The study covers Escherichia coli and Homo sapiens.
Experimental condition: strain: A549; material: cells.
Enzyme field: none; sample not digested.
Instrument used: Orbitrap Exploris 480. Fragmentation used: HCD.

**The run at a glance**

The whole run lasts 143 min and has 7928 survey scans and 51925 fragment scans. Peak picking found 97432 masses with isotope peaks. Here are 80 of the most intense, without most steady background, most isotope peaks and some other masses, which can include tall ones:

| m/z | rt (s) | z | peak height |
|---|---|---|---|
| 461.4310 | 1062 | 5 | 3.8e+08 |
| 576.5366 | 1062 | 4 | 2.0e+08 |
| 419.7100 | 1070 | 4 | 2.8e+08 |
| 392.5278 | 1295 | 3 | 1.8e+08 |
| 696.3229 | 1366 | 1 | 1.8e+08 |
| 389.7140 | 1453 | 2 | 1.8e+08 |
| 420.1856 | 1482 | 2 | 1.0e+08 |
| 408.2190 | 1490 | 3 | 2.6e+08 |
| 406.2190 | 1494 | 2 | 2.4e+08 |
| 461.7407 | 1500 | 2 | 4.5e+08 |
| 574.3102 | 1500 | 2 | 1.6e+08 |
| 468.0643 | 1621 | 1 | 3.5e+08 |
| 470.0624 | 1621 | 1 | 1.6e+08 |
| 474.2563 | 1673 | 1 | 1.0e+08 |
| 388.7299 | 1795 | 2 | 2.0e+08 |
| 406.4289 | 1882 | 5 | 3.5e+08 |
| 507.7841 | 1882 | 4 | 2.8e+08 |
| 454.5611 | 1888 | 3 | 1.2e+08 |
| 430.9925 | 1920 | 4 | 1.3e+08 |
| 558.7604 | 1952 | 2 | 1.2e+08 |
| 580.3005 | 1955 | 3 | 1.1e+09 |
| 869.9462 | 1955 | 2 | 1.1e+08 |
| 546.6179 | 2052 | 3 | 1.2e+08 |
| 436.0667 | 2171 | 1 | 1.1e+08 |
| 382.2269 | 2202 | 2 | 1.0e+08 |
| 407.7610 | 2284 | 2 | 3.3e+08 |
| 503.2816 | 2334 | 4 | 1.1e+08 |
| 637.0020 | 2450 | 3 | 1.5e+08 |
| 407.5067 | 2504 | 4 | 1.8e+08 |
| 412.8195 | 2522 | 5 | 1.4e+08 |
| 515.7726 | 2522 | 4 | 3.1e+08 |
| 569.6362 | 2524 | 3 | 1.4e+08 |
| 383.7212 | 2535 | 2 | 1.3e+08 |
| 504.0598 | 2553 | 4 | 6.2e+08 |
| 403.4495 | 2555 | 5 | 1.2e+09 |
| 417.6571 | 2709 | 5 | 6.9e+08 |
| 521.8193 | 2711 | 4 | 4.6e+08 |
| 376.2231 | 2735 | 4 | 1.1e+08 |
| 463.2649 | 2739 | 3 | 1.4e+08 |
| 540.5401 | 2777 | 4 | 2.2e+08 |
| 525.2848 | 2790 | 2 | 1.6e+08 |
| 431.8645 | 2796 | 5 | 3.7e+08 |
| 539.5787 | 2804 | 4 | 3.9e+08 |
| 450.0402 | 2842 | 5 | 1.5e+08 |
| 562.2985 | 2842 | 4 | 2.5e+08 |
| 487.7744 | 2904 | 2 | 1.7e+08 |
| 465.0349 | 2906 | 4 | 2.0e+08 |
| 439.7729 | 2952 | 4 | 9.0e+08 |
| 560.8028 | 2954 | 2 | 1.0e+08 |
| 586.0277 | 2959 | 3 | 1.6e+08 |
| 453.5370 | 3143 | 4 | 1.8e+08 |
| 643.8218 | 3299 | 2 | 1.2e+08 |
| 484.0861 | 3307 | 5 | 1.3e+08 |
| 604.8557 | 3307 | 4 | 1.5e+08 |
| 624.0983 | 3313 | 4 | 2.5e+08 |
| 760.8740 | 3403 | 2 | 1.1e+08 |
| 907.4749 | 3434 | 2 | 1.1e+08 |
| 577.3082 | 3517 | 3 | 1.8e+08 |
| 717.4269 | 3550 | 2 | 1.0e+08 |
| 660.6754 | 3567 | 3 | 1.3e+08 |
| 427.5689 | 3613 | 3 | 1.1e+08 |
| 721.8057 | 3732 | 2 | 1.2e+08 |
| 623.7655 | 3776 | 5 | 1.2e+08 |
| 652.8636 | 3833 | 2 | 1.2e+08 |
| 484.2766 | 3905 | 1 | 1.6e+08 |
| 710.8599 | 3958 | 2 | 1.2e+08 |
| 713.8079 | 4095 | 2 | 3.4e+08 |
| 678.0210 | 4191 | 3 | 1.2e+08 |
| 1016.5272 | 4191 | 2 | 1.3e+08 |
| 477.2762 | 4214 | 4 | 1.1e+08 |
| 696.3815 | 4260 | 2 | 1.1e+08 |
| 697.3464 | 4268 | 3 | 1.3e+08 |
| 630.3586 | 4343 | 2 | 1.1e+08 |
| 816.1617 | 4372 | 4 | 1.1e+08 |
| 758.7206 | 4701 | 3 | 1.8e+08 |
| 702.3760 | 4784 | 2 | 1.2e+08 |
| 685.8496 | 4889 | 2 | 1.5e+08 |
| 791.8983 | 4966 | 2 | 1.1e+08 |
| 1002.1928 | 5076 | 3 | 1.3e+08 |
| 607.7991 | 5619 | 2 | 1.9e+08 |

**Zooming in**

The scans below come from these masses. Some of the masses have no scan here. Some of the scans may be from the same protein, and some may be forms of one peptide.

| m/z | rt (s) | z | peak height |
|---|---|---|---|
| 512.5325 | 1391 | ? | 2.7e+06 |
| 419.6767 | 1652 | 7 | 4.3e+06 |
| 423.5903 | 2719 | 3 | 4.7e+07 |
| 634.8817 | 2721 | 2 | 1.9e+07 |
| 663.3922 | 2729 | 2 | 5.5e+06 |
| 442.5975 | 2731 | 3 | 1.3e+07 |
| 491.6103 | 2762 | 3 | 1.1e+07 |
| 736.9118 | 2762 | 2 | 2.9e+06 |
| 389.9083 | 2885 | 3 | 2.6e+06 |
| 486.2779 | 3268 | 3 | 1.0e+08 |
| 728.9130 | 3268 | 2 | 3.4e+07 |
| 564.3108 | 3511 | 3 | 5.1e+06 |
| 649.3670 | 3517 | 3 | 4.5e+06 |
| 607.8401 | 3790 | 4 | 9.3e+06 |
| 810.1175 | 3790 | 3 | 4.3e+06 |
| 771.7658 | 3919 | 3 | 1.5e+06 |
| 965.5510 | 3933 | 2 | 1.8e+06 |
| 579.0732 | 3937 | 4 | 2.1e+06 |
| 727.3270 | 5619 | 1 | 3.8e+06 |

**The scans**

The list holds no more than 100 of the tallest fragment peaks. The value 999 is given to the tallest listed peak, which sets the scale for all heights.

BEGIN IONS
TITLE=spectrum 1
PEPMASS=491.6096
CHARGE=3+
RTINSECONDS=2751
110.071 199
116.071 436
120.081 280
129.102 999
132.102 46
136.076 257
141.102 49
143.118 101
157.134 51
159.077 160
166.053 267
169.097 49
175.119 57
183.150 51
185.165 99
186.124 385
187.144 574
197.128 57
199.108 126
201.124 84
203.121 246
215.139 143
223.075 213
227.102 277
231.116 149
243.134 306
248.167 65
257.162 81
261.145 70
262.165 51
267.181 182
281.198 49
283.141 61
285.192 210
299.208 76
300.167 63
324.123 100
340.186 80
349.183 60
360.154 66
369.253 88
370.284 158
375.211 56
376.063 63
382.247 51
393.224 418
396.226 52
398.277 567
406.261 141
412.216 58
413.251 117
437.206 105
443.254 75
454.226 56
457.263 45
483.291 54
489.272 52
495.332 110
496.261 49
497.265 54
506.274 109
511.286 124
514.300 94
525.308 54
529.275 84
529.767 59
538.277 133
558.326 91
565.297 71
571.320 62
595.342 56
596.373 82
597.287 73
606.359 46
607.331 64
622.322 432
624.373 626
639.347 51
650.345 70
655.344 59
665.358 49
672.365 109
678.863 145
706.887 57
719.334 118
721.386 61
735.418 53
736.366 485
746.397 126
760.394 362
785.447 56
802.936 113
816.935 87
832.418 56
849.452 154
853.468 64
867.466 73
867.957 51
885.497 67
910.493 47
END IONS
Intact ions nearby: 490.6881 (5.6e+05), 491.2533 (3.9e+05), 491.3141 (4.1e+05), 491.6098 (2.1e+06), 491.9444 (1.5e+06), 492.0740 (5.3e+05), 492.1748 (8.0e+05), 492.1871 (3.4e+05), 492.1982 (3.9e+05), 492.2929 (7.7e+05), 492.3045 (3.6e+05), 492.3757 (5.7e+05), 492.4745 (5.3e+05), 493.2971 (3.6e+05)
Ranking:
1. GKVIPELNGKLTGM(ox) (50%)
2. GKVLPELNGKLTGM(ox) (50%)
From: Glyceraldehyde-3-phosphate dehydrogenase (GAPDH, P04406) (or a close relative)
Interpreted peaks under the best match: 159.077 y2-CH4SO; 166.053 y1; 169.097 b2-NH3; 186.124 b2; 223.075 y2; 248.167 b5 2+; 267.181 b3-H2O; 285.192 b3; 299.208 GKL internal; 300.167 NGK internal; 324.123 y3; 340.186 IPE internal; 370.284 a4; 398.277 b4; 413.251 LNGK internal; 437.206 y4; 495.332 b5; 506.274 y10-CH4SO 2+; 529.275 y10-H2O 2+; 529.767 y10-NH3 2+; 538.277 y10 2+; 558.326 y6-CH4SO; 565.297 y5; 596.373 a6; 606.359 b6-H2O; 622.322 y6; 624.373 b6; 639.347 PELNGK internal; 672.365 y7-CH4SO; 719.334 y7-NH3; 736.366 y7; 785.447 y8-CH4SO; 832.418 y8-NH3; 849.452 y8

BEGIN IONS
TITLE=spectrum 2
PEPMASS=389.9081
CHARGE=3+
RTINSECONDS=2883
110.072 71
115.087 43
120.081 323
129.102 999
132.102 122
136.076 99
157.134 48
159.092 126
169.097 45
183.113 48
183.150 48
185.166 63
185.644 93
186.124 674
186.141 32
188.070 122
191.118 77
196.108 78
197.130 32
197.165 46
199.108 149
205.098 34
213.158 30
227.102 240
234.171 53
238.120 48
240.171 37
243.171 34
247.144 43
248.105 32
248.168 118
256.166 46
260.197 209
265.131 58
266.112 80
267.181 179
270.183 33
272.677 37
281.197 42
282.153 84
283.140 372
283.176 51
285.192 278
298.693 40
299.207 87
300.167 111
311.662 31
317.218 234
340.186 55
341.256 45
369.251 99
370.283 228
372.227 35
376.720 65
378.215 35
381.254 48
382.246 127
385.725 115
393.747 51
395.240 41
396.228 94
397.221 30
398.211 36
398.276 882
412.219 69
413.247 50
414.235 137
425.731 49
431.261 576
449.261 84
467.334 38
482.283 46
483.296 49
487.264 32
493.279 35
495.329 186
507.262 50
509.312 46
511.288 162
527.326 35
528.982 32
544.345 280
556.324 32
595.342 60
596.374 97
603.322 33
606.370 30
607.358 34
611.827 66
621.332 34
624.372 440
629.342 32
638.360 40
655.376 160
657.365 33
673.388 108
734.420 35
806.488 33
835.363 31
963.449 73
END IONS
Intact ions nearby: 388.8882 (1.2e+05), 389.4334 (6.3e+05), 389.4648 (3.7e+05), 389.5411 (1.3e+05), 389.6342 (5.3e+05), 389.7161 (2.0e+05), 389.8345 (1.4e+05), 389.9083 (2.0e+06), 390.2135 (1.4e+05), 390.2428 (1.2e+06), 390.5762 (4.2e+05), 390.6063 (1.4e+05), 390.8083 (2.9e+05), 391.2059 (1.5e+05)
Ranking:
1. GKVIPELNGKL (50%)
2. GKVLPELNGKL (50%)
From: Glyceraldehyde-3-phosphate dehydrogenase (GAPDH, P04406) (or a close relative)
Interpreted peaks under the best match: 132.102 y1; 169.097 b2-NH3; 185.166 VI-CO internal; 186.124 b2; 199.108 PE-CO internal; 213.158 VI internal; 227.102 PE internal; 243.171 y2-NH3; 248.168 b5 2+; 260.197 y2; 267.181 b3-H2O; 272.677 y5 2+; 285.192 b3; 299.207 y3-H2O; 300.167 NGK internal; 317.218 y3; 340.186 IPE internal; 341.256 KVI internal; 370.283 a4; 376.720 y7-H2O 2+; 385.725 y7 2+; 398.276 b4; 413.247 y4-H2O; 414.235 y4-NH3; 431.261 y4; 467.334 a5; 495.329 b5; 544.345 y5; 596.374 a6; 624.372 b6; 655.376 y6-H2O; 673.388 y6

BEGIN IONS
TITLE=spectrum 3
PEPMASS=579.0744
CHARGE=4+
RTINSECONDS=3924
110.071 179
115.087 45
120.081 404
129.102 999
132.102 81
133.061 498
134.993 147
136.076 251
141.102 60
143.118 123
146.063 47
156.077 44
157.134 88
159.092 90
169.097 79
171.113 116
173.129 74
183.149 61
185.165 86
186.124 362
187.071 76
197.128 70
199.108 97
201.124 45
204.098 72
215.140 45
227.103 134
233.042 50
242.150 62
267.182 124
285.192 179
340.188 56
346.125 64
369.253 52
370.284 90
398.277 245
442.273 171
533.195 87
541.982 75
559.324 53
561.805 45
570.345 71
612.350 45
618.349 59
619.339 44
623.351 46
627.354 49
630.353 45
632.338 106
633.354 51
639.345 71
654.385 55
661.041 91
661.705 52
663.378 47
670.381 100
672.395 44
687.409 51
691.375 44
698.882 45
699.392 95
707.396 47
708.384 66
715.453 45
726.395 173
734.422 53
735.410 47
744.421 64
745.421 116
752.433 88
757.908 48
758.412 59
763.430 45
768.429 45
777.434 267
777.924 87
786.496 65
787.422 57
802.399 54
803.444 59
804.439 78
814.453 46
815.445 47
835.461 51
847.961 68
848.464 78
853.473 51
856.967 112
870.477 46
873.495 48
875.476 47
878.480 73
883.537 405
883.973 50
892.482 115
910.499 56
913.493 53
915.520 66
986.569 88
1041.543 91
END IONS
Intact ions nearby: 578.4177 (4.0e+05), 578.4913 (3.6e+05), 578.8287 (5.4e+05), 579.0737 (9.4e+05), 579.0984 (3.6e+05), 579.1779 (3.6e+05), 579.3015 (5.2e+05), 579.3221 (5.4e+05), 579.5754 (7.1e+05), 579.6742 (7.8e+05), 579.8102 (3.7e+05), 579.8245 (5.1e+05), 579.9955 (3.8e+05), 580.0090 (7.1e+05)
Ranking:
1. GKVIPELNGKLTGMAFRVPTAN (90%)
From: Glyceraldehyde-3-phosphate dehydrogenase (GAPDH, P04406)
Interpreted peaks: 120.081 F immonium; 133.061 y1; 169.097 b2-NH3; 186.124 b2; 187.071 y2-NH3; 204.098 y2; 267.182 b3-H2O; 285.192 b3; 340.188 IPE internal; 370.284 a4; 398.277 b4; 639.345 PELNGK internal; 654.385 b13 2+; 670.381 b19 3+; 804.439 y7; 875.476 y8

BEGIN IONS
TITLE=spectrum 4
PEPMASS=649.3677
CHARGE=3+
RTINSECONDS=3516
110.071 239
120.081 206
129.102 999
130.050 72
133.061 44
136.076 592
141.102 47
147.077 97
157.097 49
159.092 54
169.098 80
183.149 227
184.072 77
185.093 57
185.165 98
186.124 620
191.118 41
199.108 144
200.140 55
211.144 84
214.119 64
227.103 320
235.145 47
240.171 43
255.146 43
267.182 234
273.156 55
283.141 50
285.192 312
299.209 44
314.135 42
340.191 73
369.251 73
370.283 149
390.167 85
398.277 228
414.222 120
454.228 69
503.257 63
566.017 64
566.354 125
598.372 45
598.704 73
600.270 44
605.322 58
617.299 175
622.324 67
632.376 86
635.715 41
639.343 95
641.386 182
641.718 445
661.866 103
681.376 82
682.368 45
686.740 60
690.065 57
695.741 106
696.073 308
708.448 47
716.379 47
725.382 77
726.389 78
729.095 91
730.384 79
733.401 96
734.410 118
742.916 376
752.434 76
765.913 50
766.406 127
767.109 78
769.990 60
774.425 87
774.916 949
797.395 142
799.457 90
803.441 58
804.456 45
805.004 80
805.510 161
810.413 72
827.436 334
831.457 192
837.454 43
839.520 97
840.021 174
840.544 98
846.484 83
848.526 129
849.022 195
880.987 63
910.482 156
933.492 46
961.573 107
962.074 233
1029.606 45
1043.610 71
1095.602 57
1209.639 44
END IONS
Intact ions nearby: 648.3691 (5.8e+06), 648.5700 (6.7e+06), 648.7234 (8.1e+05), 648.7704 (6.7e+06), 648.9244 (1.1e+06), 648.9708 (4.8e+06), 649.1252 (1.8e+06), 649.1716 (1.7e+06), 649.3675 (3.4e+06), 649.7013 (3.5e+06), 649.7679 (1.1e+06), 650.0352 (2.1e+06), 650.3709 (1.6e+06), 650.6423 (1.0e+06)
Ranking:
1. GKVIPELNGKLTGM(ox)AFRV (50%)
2. GKVLPELNGKLTGM(ox)AFRV (50%)
From: Glyceraldehyde-3-phosphate dehydrogenase (GAPDH, P04406) (or a close relative)
Interpreted peaks under the best match: 120.081 F immonium; 169.098 b2-NH3; 186.124 b2; 267.182 b3-H2O; 285.192 b3; 299.209 GKL internal; 370.283 a4; 398.277 b4; 454.228 PELN internal; 566.354 b11-H2O 2+; 605.322 y11 2+; 639.343 PELNGK internal; 661.866 y12 2+; 726.389 y13 2+; 733.401 y7-CH4SO; 742.916 y14-CH4SO 2+; 765.913 y14-H2O 2+; 766.406 y14-NH3 2+; 774.916 y14 2+; 797.395 y7; 799.457 y15-CH4SO 2+; 831.457 y15 2+; 846.484 y8-CH4SO; 880.987 y16 2+; 910.482 y8; 1095.602 y10; 1209.639 y11

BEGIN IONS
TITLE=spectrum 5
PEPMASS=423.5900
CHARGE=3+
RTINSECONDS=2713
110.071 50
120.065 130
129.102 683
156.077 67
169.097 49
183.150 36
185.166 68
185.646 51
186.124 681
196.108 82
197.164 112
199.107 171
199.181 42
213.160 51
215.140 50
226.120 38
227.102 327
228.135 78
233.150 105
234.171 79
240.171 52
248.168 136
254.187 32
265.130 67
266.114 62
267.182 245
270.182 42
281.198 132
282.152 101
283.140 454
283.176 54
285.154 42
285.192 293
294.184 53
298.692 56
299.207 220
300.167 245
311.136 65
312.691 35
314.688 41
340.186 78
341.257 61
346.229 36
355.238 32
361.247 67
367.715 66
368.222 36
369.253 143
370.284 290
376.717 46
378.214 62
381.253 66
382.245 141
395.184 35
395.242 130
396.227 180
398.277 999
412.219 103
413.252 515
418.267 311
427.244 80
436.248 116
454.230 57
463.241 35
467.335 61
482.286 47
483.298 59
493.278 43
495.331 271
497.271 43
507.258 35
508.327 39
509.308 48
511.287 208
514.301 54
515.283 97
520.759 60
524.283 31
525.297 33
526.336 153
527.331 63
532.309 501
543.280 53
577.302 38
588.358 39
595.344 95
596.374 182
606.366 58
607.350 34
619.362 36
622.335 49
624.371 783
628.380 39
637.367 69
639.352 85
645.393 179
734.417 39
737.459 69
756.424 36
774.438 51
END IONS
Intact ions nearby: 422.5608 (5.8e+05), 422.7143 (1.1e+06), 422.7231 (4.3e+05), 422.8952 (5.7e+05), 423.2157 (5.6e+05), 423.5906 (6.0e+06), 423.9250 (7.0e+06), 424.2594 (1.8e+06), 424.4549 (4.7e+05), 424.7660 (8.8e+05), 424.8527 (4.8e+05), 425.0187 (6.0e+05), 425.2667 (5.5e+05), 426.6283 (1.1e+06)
Ranking:
1. GKVIPELNGKLT (50%)
2. GKVLPELNGKLT (50%)
From: Glyceraldehyde-3-phosphate dehydrogenase (GAPDH, P04406) (or a close relative)
Interpreted peaks under the best match: 120.065 y1; 169.097 b2-NH3; 185.166 VI-CO internal; 186.124 b2; 199.107 PE-CO internal; 213.160 VI internal; 215.140 y2-H2O; 227.102 PE internal; 228.135 LN internal; 233.150 y2; 248.168 b5 2+; 267.182 b3-H2O; 285.154 LNG internal; 285.192 b3; 299.207 GKL internal; 300.167 NGK internal; 312.691 b6 2+; 314.688 y6-NH3 2+; 340.186 IPE internal; 341.257 KVI internal; 361.247 y3; 370.284 a4; 381.253 b4-NH3; 398.277 b4; 413.252 LNGK internal; 418.267 y4; 427.244 y8-H2O 2+; 436.248 y8 2+; 454.230 PELN internal; 467.335 a5; 495.331 b5; 514.301 y5-H2O; 515.283 y5-NH3; 532.309 y5; 596.374 a6; 606.366 y11 2+; 607.350 b6-NH3; 624.371 b6; 645.393 y6; 737.459 b7; 756.424 y7-H2O; 774.438 y7

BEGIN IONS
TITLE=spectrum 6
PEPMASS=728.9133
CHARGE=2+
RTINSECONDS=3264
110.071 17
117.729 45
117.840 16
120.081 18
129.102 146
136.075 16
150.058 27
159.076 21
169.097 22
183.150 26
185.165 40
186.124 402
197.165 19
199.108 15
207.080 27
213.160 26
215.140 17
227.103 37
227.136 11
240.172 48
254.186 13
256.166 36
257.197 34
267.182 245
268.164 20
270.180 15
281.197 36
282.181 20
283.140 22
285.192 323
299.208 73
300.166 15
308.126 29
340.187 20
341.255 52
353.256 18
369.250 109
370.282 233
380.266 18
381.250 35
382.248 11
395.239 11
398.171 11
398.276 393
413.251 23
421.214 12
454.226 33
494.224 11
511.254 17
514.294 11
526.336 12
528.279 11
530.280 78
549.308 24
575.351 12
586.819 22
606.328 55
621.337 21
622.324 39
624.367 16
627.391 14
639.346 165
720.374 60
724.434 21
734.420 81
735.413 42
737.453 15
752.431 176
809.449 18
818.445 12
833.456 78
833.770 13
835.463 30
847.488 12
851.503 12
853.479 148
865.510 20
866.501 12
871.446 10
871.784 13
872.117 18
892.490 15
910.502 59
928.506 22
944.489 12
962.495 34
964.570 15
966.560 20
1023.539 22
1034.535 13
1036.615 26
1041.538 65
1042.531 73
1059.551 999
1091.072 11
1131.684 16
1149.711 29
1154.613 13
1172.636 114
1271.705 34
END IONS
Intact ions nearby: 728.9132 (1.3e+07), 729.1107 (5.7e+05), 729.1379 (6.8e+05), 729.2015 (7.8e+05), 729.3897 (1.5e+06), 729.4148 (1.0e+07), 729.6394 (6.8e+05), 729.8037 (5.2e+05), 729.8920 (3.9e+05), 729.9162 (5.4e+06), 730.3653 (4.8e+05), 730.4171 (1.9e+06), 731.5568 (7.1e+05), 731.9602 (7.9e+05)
Ranking:
1. GKVIPELNGKLTGM (50%)
2. GKVLPELNGKLTGM (50%)
From: Glyceraldehyde-3-phosphate dehydrogenase (GAPDH, P04406) (or a close relative)
Interpreted peaks under the best match: 150.058 y1; 159.076 TG internal; 169.097 b2-NH3; 185.165 VI-CO internal; 186.124 b2; 199.108 PE-CO internal; 207.080 y2; 213.160 VI internal; 215.140 LT internal; 227.103 PE internal; 257.197 a3; 267.182 b3-H2O; 268.164 b3-NH3; 285.192 b3; 299.208 GKL internal; 300.166 NGK internal; 308.126 y3; 340.187 IPE internal; 341.255 KVI internal; 370.282 a4; 380.266 b4-H2O; 381.250 b4-NH3; 398.276 b4; 413.251 LNGK internal; 421.214 y4; 511.254 PELNG internal; 530.280 y10 2+; 549.308 y5; 575.351 b11 2+; 586.819 y11 2+; 606.328 y6; 624.367 b6; 639.346 PELNGK internal; 720.374 y7; 737.453 b7; 833.456 y8; 851.503 b8; 944.489 y9-H2O; 962.495 y9; 1036.615 b10; 1041.538 y10-H2O; 1042.531 y10-NH3; 1059.551 y10; 1131.684 b11-H2O; 1172.636 y11; 1271.705 y12

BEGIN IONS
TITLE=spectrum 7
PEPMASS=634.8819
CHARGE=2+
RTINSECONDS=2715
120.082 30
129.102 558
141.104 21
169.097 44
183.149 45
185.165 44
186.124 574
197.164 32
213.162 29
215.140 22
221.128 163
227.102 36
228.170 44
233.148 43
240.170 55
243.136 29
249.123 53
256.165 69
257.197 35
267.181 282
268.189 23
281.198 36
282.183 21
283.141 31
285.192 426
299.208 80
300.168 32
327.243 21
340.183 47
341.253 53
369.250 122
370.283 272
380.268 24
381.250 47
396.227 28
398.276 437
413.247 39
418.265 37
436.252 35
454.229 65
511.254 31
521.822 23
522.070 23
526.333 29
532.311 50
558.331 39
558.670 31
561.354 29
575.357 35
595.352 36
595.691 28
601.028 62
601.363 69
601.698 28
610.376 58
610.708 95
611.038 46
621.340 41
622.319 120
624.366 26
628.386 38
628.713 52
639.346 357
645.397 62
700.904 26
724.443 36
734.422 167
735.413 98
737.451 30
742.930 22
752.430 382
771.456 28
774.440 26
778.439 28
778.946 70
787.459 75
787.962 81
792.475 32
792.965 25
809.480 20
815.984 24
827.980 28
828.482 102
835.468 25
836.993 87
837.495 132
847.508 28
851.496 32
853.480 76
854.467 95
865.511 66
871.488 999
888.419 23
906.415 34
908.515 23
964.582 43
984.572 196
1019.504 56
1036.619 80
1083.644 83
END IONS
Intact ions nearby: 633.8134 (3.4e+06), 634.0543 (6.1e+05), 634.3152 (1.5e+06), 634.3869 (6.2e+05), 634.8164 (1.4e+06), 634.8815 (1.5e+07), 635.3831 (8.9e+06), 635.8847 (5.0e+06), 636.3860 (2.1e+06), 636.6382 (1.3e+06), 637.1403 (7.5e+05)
Ranking:
1. GKVIPELNGKLT (50%)
2. GKVLPELNGKLT (50%)
From: Glyceraldehyde-3-phosphate dehydrogenase (GAPDH, P04406) (or a close relative)
Interpreted peaks under the best match: 169.097 b2-NH3; 185.165 VI-CO internal; 186.124 b2; 213.162 VI internal; 215.140 y2-H2O; 227.102 PE internal; 228.170 KV internal; 233.148 y2; 243.136 EL internal; 257.197 a3; 267.181 b3-H2O; 285.192 b3; 299.208 GKL internal; 300.168 NGK internal; 341.253 KVI internal; 370.283 a4; 380.268 b4-H2O; 381.250 b4-NH3; 398.276 b4; 418.265 y4; 436.252 y8 2+; 454.229 PELN internal; 511.254 PELNG internal; 532.311 y5; 575.357 b11 2+; 624.366 b6; 639.346 PELNGK internal; 645.397 y6; 737.451 b7; 774.440 y7; 851.496 b8; 853.480 y8-H2O; 854.467 y8-NH3; 871.488 y8; 908.515 b9; 984.572 y9; 1036.619 b10; 1083.644 y10

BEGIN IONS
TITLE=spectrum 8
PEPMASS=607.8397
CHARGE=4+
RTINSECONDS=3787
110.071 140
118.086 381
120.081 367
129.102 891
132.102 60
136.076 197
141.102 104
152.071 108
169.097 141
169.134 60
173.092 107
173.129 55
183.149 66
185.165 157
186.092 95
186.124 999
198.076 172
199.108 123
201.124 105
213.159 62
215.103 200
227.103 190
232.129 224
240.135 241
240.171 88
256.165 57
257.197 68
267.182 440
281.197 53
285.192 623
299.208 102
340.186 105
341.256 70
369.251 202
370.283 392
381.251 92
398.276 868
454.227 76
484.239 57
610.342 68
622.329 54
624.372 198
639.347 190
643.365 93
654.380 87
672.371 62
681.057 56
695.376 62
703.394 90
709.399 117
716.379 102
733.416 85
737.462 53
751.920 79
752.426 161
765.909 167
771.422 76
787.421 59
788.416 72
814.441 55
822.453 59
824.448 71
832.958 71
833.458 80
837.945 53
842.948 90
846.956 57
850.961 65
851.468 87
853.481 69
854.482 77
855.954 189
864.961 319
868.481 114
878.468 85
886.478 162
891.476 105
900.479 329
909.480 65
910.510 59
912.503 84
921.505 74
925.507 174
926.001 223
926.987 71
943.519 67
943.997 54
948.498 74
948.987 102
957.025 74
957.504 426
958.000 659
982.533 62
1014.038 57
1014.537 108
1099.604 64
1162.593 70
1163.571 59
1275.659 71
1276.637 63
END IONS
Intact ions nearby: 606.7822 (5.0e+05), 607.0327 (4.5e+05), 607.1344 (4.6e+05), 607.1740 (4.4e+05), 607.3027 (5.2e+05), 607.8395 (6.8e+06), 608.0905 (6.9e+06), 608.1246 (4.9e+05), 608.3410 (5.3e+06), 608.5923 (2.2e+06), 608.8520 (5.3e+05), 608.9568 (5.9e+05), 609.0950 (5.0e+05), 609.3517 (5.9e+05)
Compared with scan 3, this peptide measures about 115.06 Da heavier. Recurring here: scan 3's b2, b3 and b4.
Ranking:
1. GKVIPELNGKLTGM(ox)AFRVPTANV (99%)
From: Glyceraldehyde-3-phosphate dehydrogenase (GAPDH, P04406)
Interpreted peaks: 118.086 y1; 120.081 F immonium; 169.097 b2-NH3; 186.124 b2; 215.103 y2-NH3; 232.129 y2; 257.197 a3; 267.182 b3-H2O; 285.192 b3; 299.208 GKL internal; 340.186 IPE internal; 341.256 KVI internal; 370.283 a4; 381.251 b4-NH3; 398.276 b4; 454.227 PELN internal; 484.239 y5-NH3; 610.342 b17 3+; 624.372 b6; 639.347 PELNGK internal; 643.365 b18 3+; 709.399 b20 3+; 737.462 b7; 886.478 y8-NH3

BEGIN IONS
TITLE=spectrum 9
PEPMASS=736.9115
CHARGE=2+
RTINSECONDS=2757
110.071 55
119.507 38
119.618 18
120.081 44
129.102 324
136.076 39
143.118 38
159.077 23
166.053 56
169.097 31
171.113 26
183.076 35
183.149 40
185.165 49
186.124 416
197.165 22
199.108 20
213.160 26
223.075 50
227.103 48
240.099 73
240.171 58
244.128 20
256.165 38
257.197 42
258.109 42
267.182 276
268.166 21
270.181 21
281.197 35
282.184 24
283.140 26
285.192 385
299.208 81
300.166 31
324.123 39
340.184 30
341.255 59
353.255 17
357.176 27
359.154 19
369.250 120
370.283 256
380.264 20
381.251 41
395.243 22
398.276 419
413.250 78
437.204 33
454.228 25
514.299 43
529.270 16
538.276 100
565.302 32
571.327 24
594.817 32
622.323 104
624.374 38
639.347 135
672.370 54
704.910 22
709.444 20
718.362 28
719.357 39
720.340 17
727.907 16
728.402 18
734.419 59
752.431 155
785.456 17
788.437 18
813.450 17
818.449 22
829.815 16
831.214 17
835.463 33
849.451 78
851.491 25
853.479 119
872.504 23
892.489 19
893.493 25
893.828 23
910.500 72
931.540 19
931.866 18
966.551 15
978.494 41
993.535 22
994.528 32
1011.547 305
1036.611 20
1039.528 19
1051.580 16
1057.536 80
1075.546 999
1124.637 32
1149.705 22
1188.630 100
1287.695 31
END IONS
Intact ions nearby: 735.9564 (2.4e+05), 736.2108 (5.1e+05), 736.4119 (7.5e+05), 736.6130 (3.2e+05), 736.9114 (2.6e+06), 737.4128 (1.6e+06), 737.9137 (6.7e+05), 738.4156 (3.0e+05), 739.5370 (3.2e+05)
Ranking:
1. GKVIPELNGKLTGM(ox) (50%)
2. GKVLPELNGKLTGM(ox) (50%)
From: Glyceraldehyde-3-phosphate dehydrogenase (GAPDH, P04406) (or a close relative)
Interpreted peaks under the best match: 159.077 y2-CH4SO; 166.053 y1; 169.097 b2-NH3; 185.165 VI-CO internal; 186.124 b2; 199.108 PE-CO internal; 213.160 VI internal; 223.075 y2; 227.103 PE internal; 257.197 a3; 267.182 b3-H2O; 268.166 b3-NH3; 285.192 b3; 299.208 GKL internal; 300.166 NGK internal; 324.123 y3; 340.184 IPE internal; 341.255 KVI internal; 357.176 ELN internal; 370.283 a4; 380.264 b4-H2O; 381.251 b4-NH3; 398.276 b4; 413.250 LNGK internal; 437.204 y4; 454.228 PELN internal; 529.270 y10-H2O 2+; 538.276 y10 2+; 565.302 y5; 594.817 y11 2+; 622.323 y6; 624.374 b6; 639.347 PELNGK internal; 672.370 y7-CH4SO; 704.910 parent-CH4SO 2+; 718.362 y7-H2O; 727.907 parent-H2O 2+; 728.402 parent-NH3 2+; 785.456 y8-CH4SO; 849.451 y8; 851.491 b8; 978.494 y9; 1011.547 y10-CH4SO; 1036.611 b10; 1057.536 y10-H2O; 1075.546 y10; 1124.637 y11-CH4SO; 1149.705 b11; 1188.630 y11; 1287.695 y12

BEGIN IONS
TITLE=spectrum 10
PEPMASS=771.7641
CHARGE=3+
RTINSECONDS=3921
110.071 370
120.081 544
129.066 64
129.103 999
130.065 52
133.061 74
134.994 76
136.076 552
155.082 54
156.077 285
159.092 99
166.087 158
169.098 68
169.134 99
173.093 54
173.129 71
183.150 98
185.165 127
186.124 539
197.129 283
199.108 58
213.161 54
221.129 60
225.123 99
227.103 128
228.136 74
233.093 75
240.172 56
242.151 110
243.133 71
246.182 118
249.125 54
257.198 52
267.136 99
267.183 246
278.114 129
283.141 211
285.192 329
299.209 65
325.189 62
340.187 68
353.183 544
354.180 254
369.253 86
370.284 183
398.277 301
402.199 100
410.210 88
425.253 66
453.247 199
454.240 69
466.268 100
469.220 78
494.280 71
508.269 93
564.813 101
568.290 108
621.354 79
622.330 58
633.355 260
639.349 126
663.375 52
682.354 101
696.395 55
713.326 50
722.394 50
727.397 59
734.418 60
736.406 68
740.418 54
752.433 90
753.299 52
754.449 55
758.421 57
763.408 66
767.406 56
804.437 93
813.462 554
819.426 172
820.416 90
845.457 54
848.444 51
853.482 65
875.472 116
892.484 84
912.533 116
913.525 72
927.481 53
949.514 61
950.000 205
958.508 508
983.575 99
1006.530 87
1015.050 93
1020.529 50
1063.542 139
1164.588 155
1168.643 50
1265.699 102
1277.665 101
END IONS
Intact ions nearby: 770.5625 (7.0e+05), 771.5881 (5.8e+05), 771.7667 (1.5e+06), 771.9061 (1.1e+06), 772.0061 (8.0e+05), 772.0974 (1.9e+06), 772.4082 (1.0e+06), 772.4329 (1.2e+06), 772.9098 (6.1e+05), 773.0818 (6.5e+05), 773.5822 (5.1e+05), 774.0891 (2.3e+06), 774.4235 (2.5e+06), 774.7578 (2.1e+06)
Same neutral mass as scan 3, in a different charge state and at about the same time. Shared peaks include scan 3's b2, b3, b4, y1, y7 and y8.
Ranking:
1. GKVIPELNGKLTGMAFRVPTAN (99%)
From: Glyceraldehyde-3-phosphate dehydrogenase (GAPDH, P04406)
Interpreted peaks: 120.081 F immonium; 133.061 y1; 169.098 b2-NH3; 186.124 b2; 257.198 a3; 267.183 b3-H2O; 285.192 b3; 299.209 GKL internal; 340.187 IPE internal; 370.284 a4; 398.277 b4; 402.199 y4; 639.349 PELNGK internal; 804.437 y7; 845.457 y16 2+; 875.472 y8; 950.000 y18-NH3 2+; 958.508 y18 2+; 1015.050 y19 2+; 1063.542 y10; 1164.588 y11; 1277.665 y12

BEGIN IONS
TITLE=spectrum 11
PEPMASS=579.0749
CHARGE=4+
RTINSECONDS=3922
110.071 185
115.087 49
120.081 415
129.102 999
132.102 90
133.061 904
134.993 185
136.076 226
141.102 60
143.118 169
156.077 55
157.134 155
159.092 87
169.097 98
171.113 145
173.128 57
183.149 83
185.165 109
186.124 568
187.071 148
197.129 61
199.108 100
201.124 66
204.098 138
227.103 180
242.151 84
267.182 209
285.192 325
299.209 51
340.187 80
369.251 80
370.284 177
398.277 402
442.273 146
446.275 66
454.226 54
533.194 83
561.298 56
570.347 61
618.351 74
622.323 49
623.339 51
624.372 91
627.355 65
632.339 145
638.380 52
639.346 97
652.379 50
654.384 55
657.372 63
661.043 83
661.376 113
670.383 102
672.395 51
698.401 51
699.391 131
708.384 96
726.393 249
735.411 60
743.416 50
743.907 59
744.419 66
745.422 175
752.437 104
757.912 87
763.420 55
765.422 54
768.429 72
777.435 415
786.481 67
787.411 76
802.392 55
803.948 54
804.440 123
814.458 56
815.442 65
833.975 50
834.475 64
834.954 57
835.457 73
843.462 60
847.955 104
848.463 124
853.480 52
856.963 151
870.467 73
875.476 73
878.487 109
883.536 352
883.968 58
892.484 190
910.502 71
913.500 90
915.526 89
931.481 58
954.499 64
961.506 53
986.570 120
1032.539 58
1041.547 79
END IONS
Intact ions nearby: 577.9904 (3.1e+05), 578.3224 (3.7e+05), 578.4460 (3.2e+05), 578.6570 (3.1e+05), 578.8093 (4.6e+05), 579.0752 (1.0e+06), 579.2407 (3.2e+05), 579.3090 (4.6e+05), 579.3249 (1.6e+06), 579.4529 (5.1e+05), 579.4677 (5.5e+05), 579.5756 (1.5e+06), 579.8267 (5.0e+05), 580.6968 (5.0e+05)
Same neutral mass as scan 10, in a different charge state and at about the same time. Shared peaks include that scan's b2, b3, b4, y1, y7 and y8.
Ranking:
1. GKVIPELNGKLTGMAFRVPTAN (99%)
From: Glyceraldehyde-3-phosphate dehydrogenase (GAPDH, P04406)
Interpreted peaks: 120.081 F immonium; 133.061 y1; 169.097 b2-NH3; 186.124 b2; 187.071 y2-NH3; 204.098 y2; 267.182 b3-H2O; 285.192 b3; 299.209 GKL internal; 340.187 IPE internal; 370.284 a4; 398.277 b4; 624.372 b6; 639.346 PELNGK internal; 654.384 b13 2+; 657.372 y6; 670.383 b19 3+; 787.411 y7-NH3; 804.440 y7; 834.475 b8-NH3; 875.476 y8

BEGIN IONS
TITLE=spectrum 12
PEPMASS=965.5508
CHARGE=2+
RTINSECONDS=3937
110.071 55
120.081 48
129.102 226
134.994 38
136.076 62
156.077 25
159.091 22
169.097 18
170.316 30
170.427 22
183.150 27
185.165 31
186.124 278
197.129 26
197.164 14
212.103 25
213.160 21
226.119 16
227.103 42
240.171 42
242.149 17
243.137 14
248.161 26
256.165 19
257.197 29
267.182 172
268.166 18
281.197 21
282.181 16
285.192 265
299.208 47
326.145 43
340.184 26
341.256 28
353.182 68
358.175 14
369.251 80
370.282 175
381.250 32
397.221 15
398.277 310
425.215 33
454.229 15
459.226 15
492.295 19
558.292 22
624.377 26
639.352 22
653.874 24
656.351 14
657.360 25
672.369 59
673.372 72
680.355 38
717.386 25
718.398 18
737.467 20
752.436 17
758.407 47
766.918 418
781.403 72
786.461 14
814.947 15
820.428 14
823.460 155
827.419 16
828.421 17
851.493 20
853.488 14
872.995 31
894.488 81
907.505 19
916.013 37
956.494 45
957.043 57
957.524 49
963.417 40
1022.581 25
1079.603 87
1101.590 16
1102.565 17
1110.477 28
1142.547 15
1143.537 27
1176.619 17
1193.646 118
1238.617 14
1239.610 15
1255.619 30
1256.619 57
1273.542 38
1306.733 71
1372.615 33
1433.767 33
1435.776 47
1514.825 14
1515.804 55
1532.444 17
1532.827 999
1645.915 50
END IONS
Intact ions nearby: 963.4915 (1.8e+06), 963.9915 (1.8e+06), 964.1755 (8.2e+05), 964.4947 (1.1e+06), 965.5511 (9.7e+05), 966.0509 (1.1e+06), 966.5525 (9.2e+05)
Ranking:
1. GKVIPELNGKLTGMAFRV (50%)
2. GKVLPELNGKLTGMAFRV (50%)
From: Glyceraldehyde-3-phosphate dehydrogenase (GAPDH, P04406) (or a close relative)
Interpreted peaks under the best match: 120.081 F immonium; 169.097 b2-NH3; 185.165 VI-CO internal; 186.124 b2; 213.160 VI internal; 227.103 PE internal; 257.197 a3; 267.182 b3-H2O; 268.166 b3-NH3; 285.192 b3; 299.208 GKL internal; 340.184 IPE internal; 341.256 KVI internal; 370.282 a4; 381.250 b4-NH3; 398.277 b4; 454.229 PELN internal; 492.295 y4; 624.377 b6; 639.352 PELNGK internal; 653.874 y12 2+; 680.355 y6; 718.398 y13 2+; 758.407 y14-NH3 2+; 766.918 y14 2+; 781.403 y7; 814.947 y15-NH3 2+; 823.460 y15 2+; 851.493 b8; 872.995 y16 2+; 894.488 y8; 957.043 parent-NH3 2+; 1022.581 y9; 1079.603 y10; 1176.619 y11-NH3; 1193.646 y11; 1306.733 y12; 1435.776 y13; 1514.825 y14-H2O; 1515.804 y14-NH3; 1532.827 y14; 1645.915 y15

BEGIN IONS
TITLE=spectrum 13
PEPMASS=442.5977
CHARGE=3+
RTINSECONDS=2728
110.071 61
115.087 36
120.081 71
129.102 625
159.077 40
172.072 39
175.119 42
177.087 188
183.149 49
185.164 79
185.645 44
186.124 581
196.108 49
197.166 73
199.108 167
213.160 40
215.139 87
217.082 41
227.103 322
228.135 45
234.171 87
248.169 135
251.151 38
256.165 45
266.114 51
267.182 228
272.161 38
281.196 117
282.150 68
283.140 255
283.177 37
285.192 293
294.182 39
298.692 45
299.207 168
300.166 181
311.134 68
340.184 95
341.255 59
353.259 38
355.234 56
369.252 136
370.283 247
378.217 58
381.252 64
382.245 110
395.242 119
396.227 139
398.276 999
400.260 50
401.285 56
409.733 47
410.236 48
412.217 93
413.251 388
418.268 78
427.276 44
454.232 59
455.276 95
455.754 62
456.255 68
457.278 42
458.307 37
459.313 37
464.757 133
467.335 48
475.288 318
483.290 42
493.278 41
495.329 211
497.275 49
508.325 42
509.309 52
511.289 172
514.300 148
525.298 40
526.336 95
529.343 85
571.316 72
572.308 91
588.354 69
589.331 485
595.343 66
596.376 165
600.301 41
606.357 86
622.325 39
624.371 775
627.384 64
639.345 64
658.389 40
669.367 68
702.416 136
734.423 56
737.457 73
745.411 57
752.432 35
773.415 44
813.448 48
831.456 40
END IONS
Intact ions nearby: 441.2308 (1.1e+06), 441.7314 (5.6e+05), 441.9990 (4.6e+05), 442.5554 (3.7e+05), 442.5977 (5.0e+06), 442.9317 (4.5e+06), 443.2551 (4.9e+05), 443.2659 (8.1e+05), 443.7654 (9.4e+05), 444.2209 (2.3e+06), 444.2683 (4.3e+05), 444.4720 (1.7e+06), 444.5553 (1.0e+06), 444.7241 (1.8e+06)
Ranking:
1. GKVIPELNGKLTG (50%)
2. GKVLPELNGKLTG (50%)
From: Glyceraldehyde-3-phosphate dehydrogenase (GAPDH, P04406) (or a close relative)
Interpreted peaks under the best match: 159.077 y2-H2O; 172.072 NG internal; 177.087 y2; 185.164 VI-CO internal; 186.124 b2; 199.108 PE-CO internal; 213.160 VI internal; 215.139 LT internal; 227.103 PE internal; 228.135 LN internal; 248.169 b5 2+; 267.182 b3-H2O; 272.161 y3-H2O; 285.192 b3; 299.207 GKL internal; 300.166 NGK internal; 340.184 IPE internal; 341.255 KVI internal; 370.283 a4; 381.252 b4-NH3; 398.276 b4; 400.260 y4-H2O; 413.251 LNGK internal; 418.268 y4; 454.232 PELN internal; 455.754 y9-H2O 2+; 456.255 y9-H2O 2+ M+1; 457.278 y5-H2O; 464.757 y9 2+; 467.335 a5; 475.288 y5; 495.329 b5; 571.316 y6-H2O; 572.308 y6-NH3; 589.331 y6; 596.376 a6; 606.357 b6-H2O; 624.371 b6; 639.345 PELNGK internal; 702.416 y7; 737.457 b7; 813.448 y8-H2O; 831.456 y8

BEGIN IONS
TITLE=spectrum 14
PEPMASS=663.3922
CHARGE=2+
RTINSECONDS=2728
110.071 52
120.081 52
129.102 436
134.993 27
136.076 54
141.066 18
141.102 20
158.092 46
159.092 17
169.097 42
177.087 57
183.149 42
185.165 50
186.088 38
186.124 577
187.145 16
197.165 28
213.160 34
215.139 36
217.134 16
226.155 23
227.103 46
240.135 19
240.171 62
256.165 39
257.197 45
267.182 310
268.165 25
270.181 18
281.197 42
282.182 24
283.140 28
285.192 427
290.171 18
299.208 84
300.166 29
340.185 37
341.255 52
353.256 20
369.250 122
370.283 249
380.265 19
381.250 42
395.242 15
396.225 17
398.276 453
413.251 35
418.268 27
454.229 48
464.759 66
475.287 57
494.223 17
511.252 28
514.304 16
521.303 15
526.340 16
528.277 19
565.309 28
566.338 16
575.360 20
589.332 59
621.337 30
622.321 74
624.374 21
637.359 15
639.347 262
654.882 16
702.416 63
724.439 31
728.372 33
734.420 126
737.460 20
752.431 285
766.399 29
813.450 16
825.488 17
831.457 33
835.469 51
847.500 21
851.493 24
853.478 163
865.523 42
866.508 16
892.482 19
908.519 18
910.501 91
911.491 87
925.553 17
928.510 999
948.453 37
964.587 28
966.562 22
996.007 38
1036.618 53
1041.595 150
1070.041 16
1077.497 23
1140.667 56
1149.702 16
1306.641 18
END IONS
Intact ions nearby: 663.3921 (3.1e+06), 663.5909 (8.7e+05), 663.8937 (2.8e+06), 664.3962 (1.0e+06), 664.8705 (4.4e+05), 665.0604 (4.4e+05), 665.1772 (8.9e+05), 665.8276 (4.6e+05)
Ranking:
1. GKVIPELNGKLTG (50%)
2. GKVLPELNGKLTG (50%)
From: Glyceraldehyde-3-phosphate dehydrogenase (GAPDH, P04406) (or a close relative)
Interpreted peaks under the best match: 169.097 b2-NH3; 177.087 y2; 185.165 VI-CO internal; 186.124 b2; 187.145 LT-CO internal; 213.160 VI internal; 215.139 LT internal; 227.103 PE internal; 257.197 a3; 267.182 b3-H2O; 268.165 b3-NH3; 285.192 b3; 290.171 y3; 299.208 GKL internal; 300.166 NGK internal; 340.185 IPE internal; 341.255 KVI internal; 370.283 a4; 380.265 b4-H2O; 381.250 b4-NH3; 398.276 b4; 413.251 LNGK internal; 418.268 y4; 454.229 PELN internal; 464.759 y9 2+; 475.287 y5; 511.252 PELNG internal; 521.303 y10 2+; 575.360 b11 2+; 589.332 y6; 624.374 b6; 639.347 PELNGK internal; 654.882 parent-NH3 2+; 702.416 y7; 737.460 b7; 813.450 y8-H2O; 831.457 y8; 851.493 b8; 908.519 b9; 910.501 y9-H2O; 911.491 y9-NH3; 928.510 y9; 1036.618 b10; 1041.595 y10; 1140.667 y11; 1149.702 b11

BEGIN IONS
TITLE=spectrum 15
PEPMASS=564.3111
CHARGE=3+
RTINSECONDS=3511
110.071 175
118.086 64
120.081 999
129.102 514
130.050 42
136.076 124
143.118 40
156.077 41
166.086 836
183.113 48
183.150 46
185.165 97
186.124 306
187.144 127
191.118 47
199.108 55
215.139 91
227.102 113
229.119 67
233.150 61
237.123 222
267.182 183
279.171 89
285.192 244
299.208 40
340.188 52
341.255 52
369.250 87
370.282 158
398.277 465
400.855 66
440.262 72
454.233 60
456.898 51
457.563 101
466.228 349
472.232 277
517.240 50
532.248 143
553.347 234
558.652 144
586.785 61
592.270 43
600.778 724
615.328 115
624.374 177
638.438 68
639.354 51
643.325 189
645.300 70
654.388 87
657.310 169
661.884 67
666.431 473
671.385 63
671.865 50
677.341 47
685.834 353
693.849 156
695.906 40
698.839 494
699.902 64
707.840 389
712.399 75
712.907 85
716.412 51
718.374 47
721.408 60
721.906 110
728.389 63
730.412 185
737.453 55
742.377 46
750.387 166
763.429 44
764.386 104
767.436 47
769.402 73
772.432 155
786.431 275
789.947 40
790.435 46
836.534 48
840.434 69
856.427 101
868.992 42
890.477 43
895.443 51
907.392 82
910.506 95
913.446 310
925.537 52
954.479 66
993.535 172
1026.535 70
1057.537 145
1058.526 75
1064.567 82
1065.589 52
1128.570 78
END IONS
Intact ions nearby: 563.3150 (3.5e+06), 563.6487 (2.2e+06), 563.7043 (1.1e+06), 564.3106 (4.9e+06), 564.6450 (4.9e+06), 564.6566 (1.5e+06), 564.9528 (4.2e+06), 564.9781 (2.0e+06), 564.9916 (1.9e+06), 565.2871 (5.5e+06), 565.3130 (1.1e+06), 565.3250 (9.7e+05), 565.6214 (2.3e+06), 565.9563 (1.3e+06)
Ranking:
1. GKVIPELNGKLTGM(ox)AF (50%)
2. GKVLPELNGKLTGM(ox)AF (50%)
From: Glyceraldehyde-3-phosphate dehydrogenase (GAPDH, P04406) (or a close relative)
Interpreted peaks under the best match: 120.081 F immonium; 166.086 y1; 186.124 b2; 237.123 y2; 267.182 b3-H2O; 285.192 b3; 299.208 GKL internal; 340.188 IPE internal; 341.255 KVI internal; 370.282 a4; 398.277 b4; 454.233 PELN internal; 624.374 b6; 654.388 b13 2+; 737.453 b7; 763.429 b15 2+; 840.434 y8; 890.477 y9-CH4SO; 954.479 y9

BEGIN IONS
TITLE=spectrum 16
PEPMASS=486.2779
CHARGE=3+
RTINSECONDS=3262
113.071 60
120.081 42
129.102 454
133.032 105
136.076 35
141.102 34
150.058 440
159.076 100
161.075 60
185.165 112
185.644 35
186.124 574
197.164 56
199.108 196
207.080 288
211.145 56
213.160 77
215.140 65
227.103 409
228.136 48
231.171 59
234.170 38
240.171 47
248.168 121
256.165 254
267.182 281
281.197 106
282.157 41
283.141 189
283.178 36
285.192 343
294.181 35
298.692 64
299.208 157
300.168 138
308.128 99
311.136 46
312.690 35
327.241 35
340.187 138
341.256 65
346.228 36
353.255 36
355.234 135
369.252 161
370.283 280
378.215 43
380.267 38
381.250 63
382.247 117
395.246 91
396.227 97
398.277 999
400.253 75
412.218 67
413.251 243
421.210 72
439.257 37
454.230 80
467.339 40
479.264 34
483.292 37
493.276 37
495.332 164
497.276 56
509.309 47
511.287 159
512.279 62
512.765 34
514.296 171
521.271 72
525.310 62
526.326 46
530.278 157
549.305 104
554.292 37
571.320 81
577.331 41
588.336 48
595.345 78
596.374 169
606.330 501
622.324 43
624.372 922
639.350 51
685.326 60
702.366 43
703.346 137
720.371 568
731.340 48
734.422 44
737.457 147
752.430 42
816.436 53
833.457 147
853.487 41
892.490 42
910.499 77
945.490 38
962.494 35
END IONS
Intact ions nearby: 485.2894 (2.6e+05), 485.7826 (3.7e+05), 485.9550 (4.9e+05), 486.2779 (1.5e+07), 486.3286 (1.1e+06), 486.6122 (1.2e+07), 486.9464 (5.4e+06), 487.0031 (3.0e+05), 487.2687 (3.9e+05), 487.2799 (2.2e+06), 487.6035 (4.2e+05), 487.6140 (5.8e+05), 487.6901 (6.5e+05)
Ranking:
1. GKVIPELNGKLTGM (50%)
2. GKVLPELNGKLTGM (50%)
From: Glyceraldehyde-3-phosphate dehydrogenase (GAPDH, P04406) (or a close relative)
Interpreted peaks under the best match: 150.058 y1; 159.076 TG internal; 185.165 VI-CO internal; 186.124 b2; 199.108 PE-CO internal; 207.080 y2; 211.145 IP internal; 213.160 VI internal; 215.140 LT internal; 227.103 PE internal; 228.136 LN internal; 248.168 b5 2+; 267.182 b3-H2O; 285.192 b3; 299.208 GKL internal; 300.168 NGK internal; 308.128 y3; 312.690 b6 2+; 340.187 IPE internal; 341.256 KVI internal; 370.283 a4; 380.267 b4-H2O; 381.250 b4-NH3; 398.277 b4; 400.253 GKLT internal; 413.251 LNGK internal; 421.210 y4; 439.257 VIPE internal; 454.230 PELN internal; 495.332 b5; 521.271 y10-H2O 2+; 530.278 y10 2+; 549.305 y5; 596.374 a6; 606.330 y6; 624.372 b6; 639.350 PELNGK internal; 702.366 y7-H2O; 703.346 y7-NH3; 720.371 y7; 737.457 b7; 816.436 y8-NH3; 833.457 y8; 962.494 y9

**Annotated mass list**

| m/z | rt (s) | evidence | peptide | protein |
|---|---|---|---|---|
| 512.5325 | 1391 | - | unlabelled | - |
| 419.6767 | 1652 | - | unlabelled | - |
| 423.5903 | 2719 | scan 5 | GKVIPELNGKLT (I or L uncertain) | GAPDH (or a close relative) |
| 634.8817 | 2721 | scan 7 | GKVIPELNGKLT (I or L uncertain) | GAPDH (or a close relative) |
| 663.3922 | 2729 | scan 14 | GKVIPELNGKLTG (I or L uncertain) | GAPDH (or a close relative) |
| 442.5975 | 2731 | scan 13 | GKVIPELNGKLTG (I or L uncertain) | GAPDH (or a close relative) |
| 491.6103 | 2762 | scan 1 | GKVIPELNGKLTGM(ox) (I or L uncertain) | GAPDH (or a close relative) |
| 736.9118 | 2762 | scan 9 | GKVIPELNGKLTGM(ox) (I or L uncertain) | GAPDH (or a close relative) |
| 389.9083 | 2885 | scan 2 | GKVIPELNGKL (I or L uncertain) | GAPDH (or a close relative) |
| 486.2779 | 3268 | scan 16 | GKVIPELNGKLTGM (I or L uncertain) | GAPDH (or a close relative) |
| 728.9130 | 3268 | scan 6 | GKVIPELNGKLTGM (I or L uncertain) | GAPDH (or a close relative) |
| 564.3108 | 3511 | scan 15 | GKVIPELNGKLTGM(ox)AF (I or L uncertain) | GAPDH (or a close relative) |
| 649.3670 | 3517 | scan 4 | GKVIPELNGKLTGM(ox)AFRV (I or L uncertain) | GAPDH (or a close relative) |
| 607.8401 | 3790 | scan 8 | GKVIPELNGKLTGM(ox)AFRVPTANV | GAPDH |
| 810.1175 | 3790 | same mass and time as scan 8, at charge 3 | GKVIPELNGKLTGM(ox)AFRVPTANV | GAPDH |
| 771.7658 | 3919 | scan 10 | GKVIPELNGKLTGMAFRVPTAN | GAPDH |
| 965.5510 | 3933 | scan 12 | GKVIPELNGKLTGMAFRV (I or L uncertain) | GAPDH (or a close relative) |
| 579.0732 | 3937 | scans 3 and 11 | GKVIPELNGKLTGMAFRVPTAN | GAPDH |
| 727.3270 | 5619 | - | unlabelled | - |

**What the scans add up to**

- Scans 1, 2, 3, 4, 5, 6, 7, 8, 9, 10, 11, 12, 13, 14, 15 and 16: 8 peptides of Glyceraldehyde-3-phosphate dehydrogenase (GAPDH, P04406). These scans cover residues 218-240 of its 335 residues. 6 of the peptides could also come from a close relative.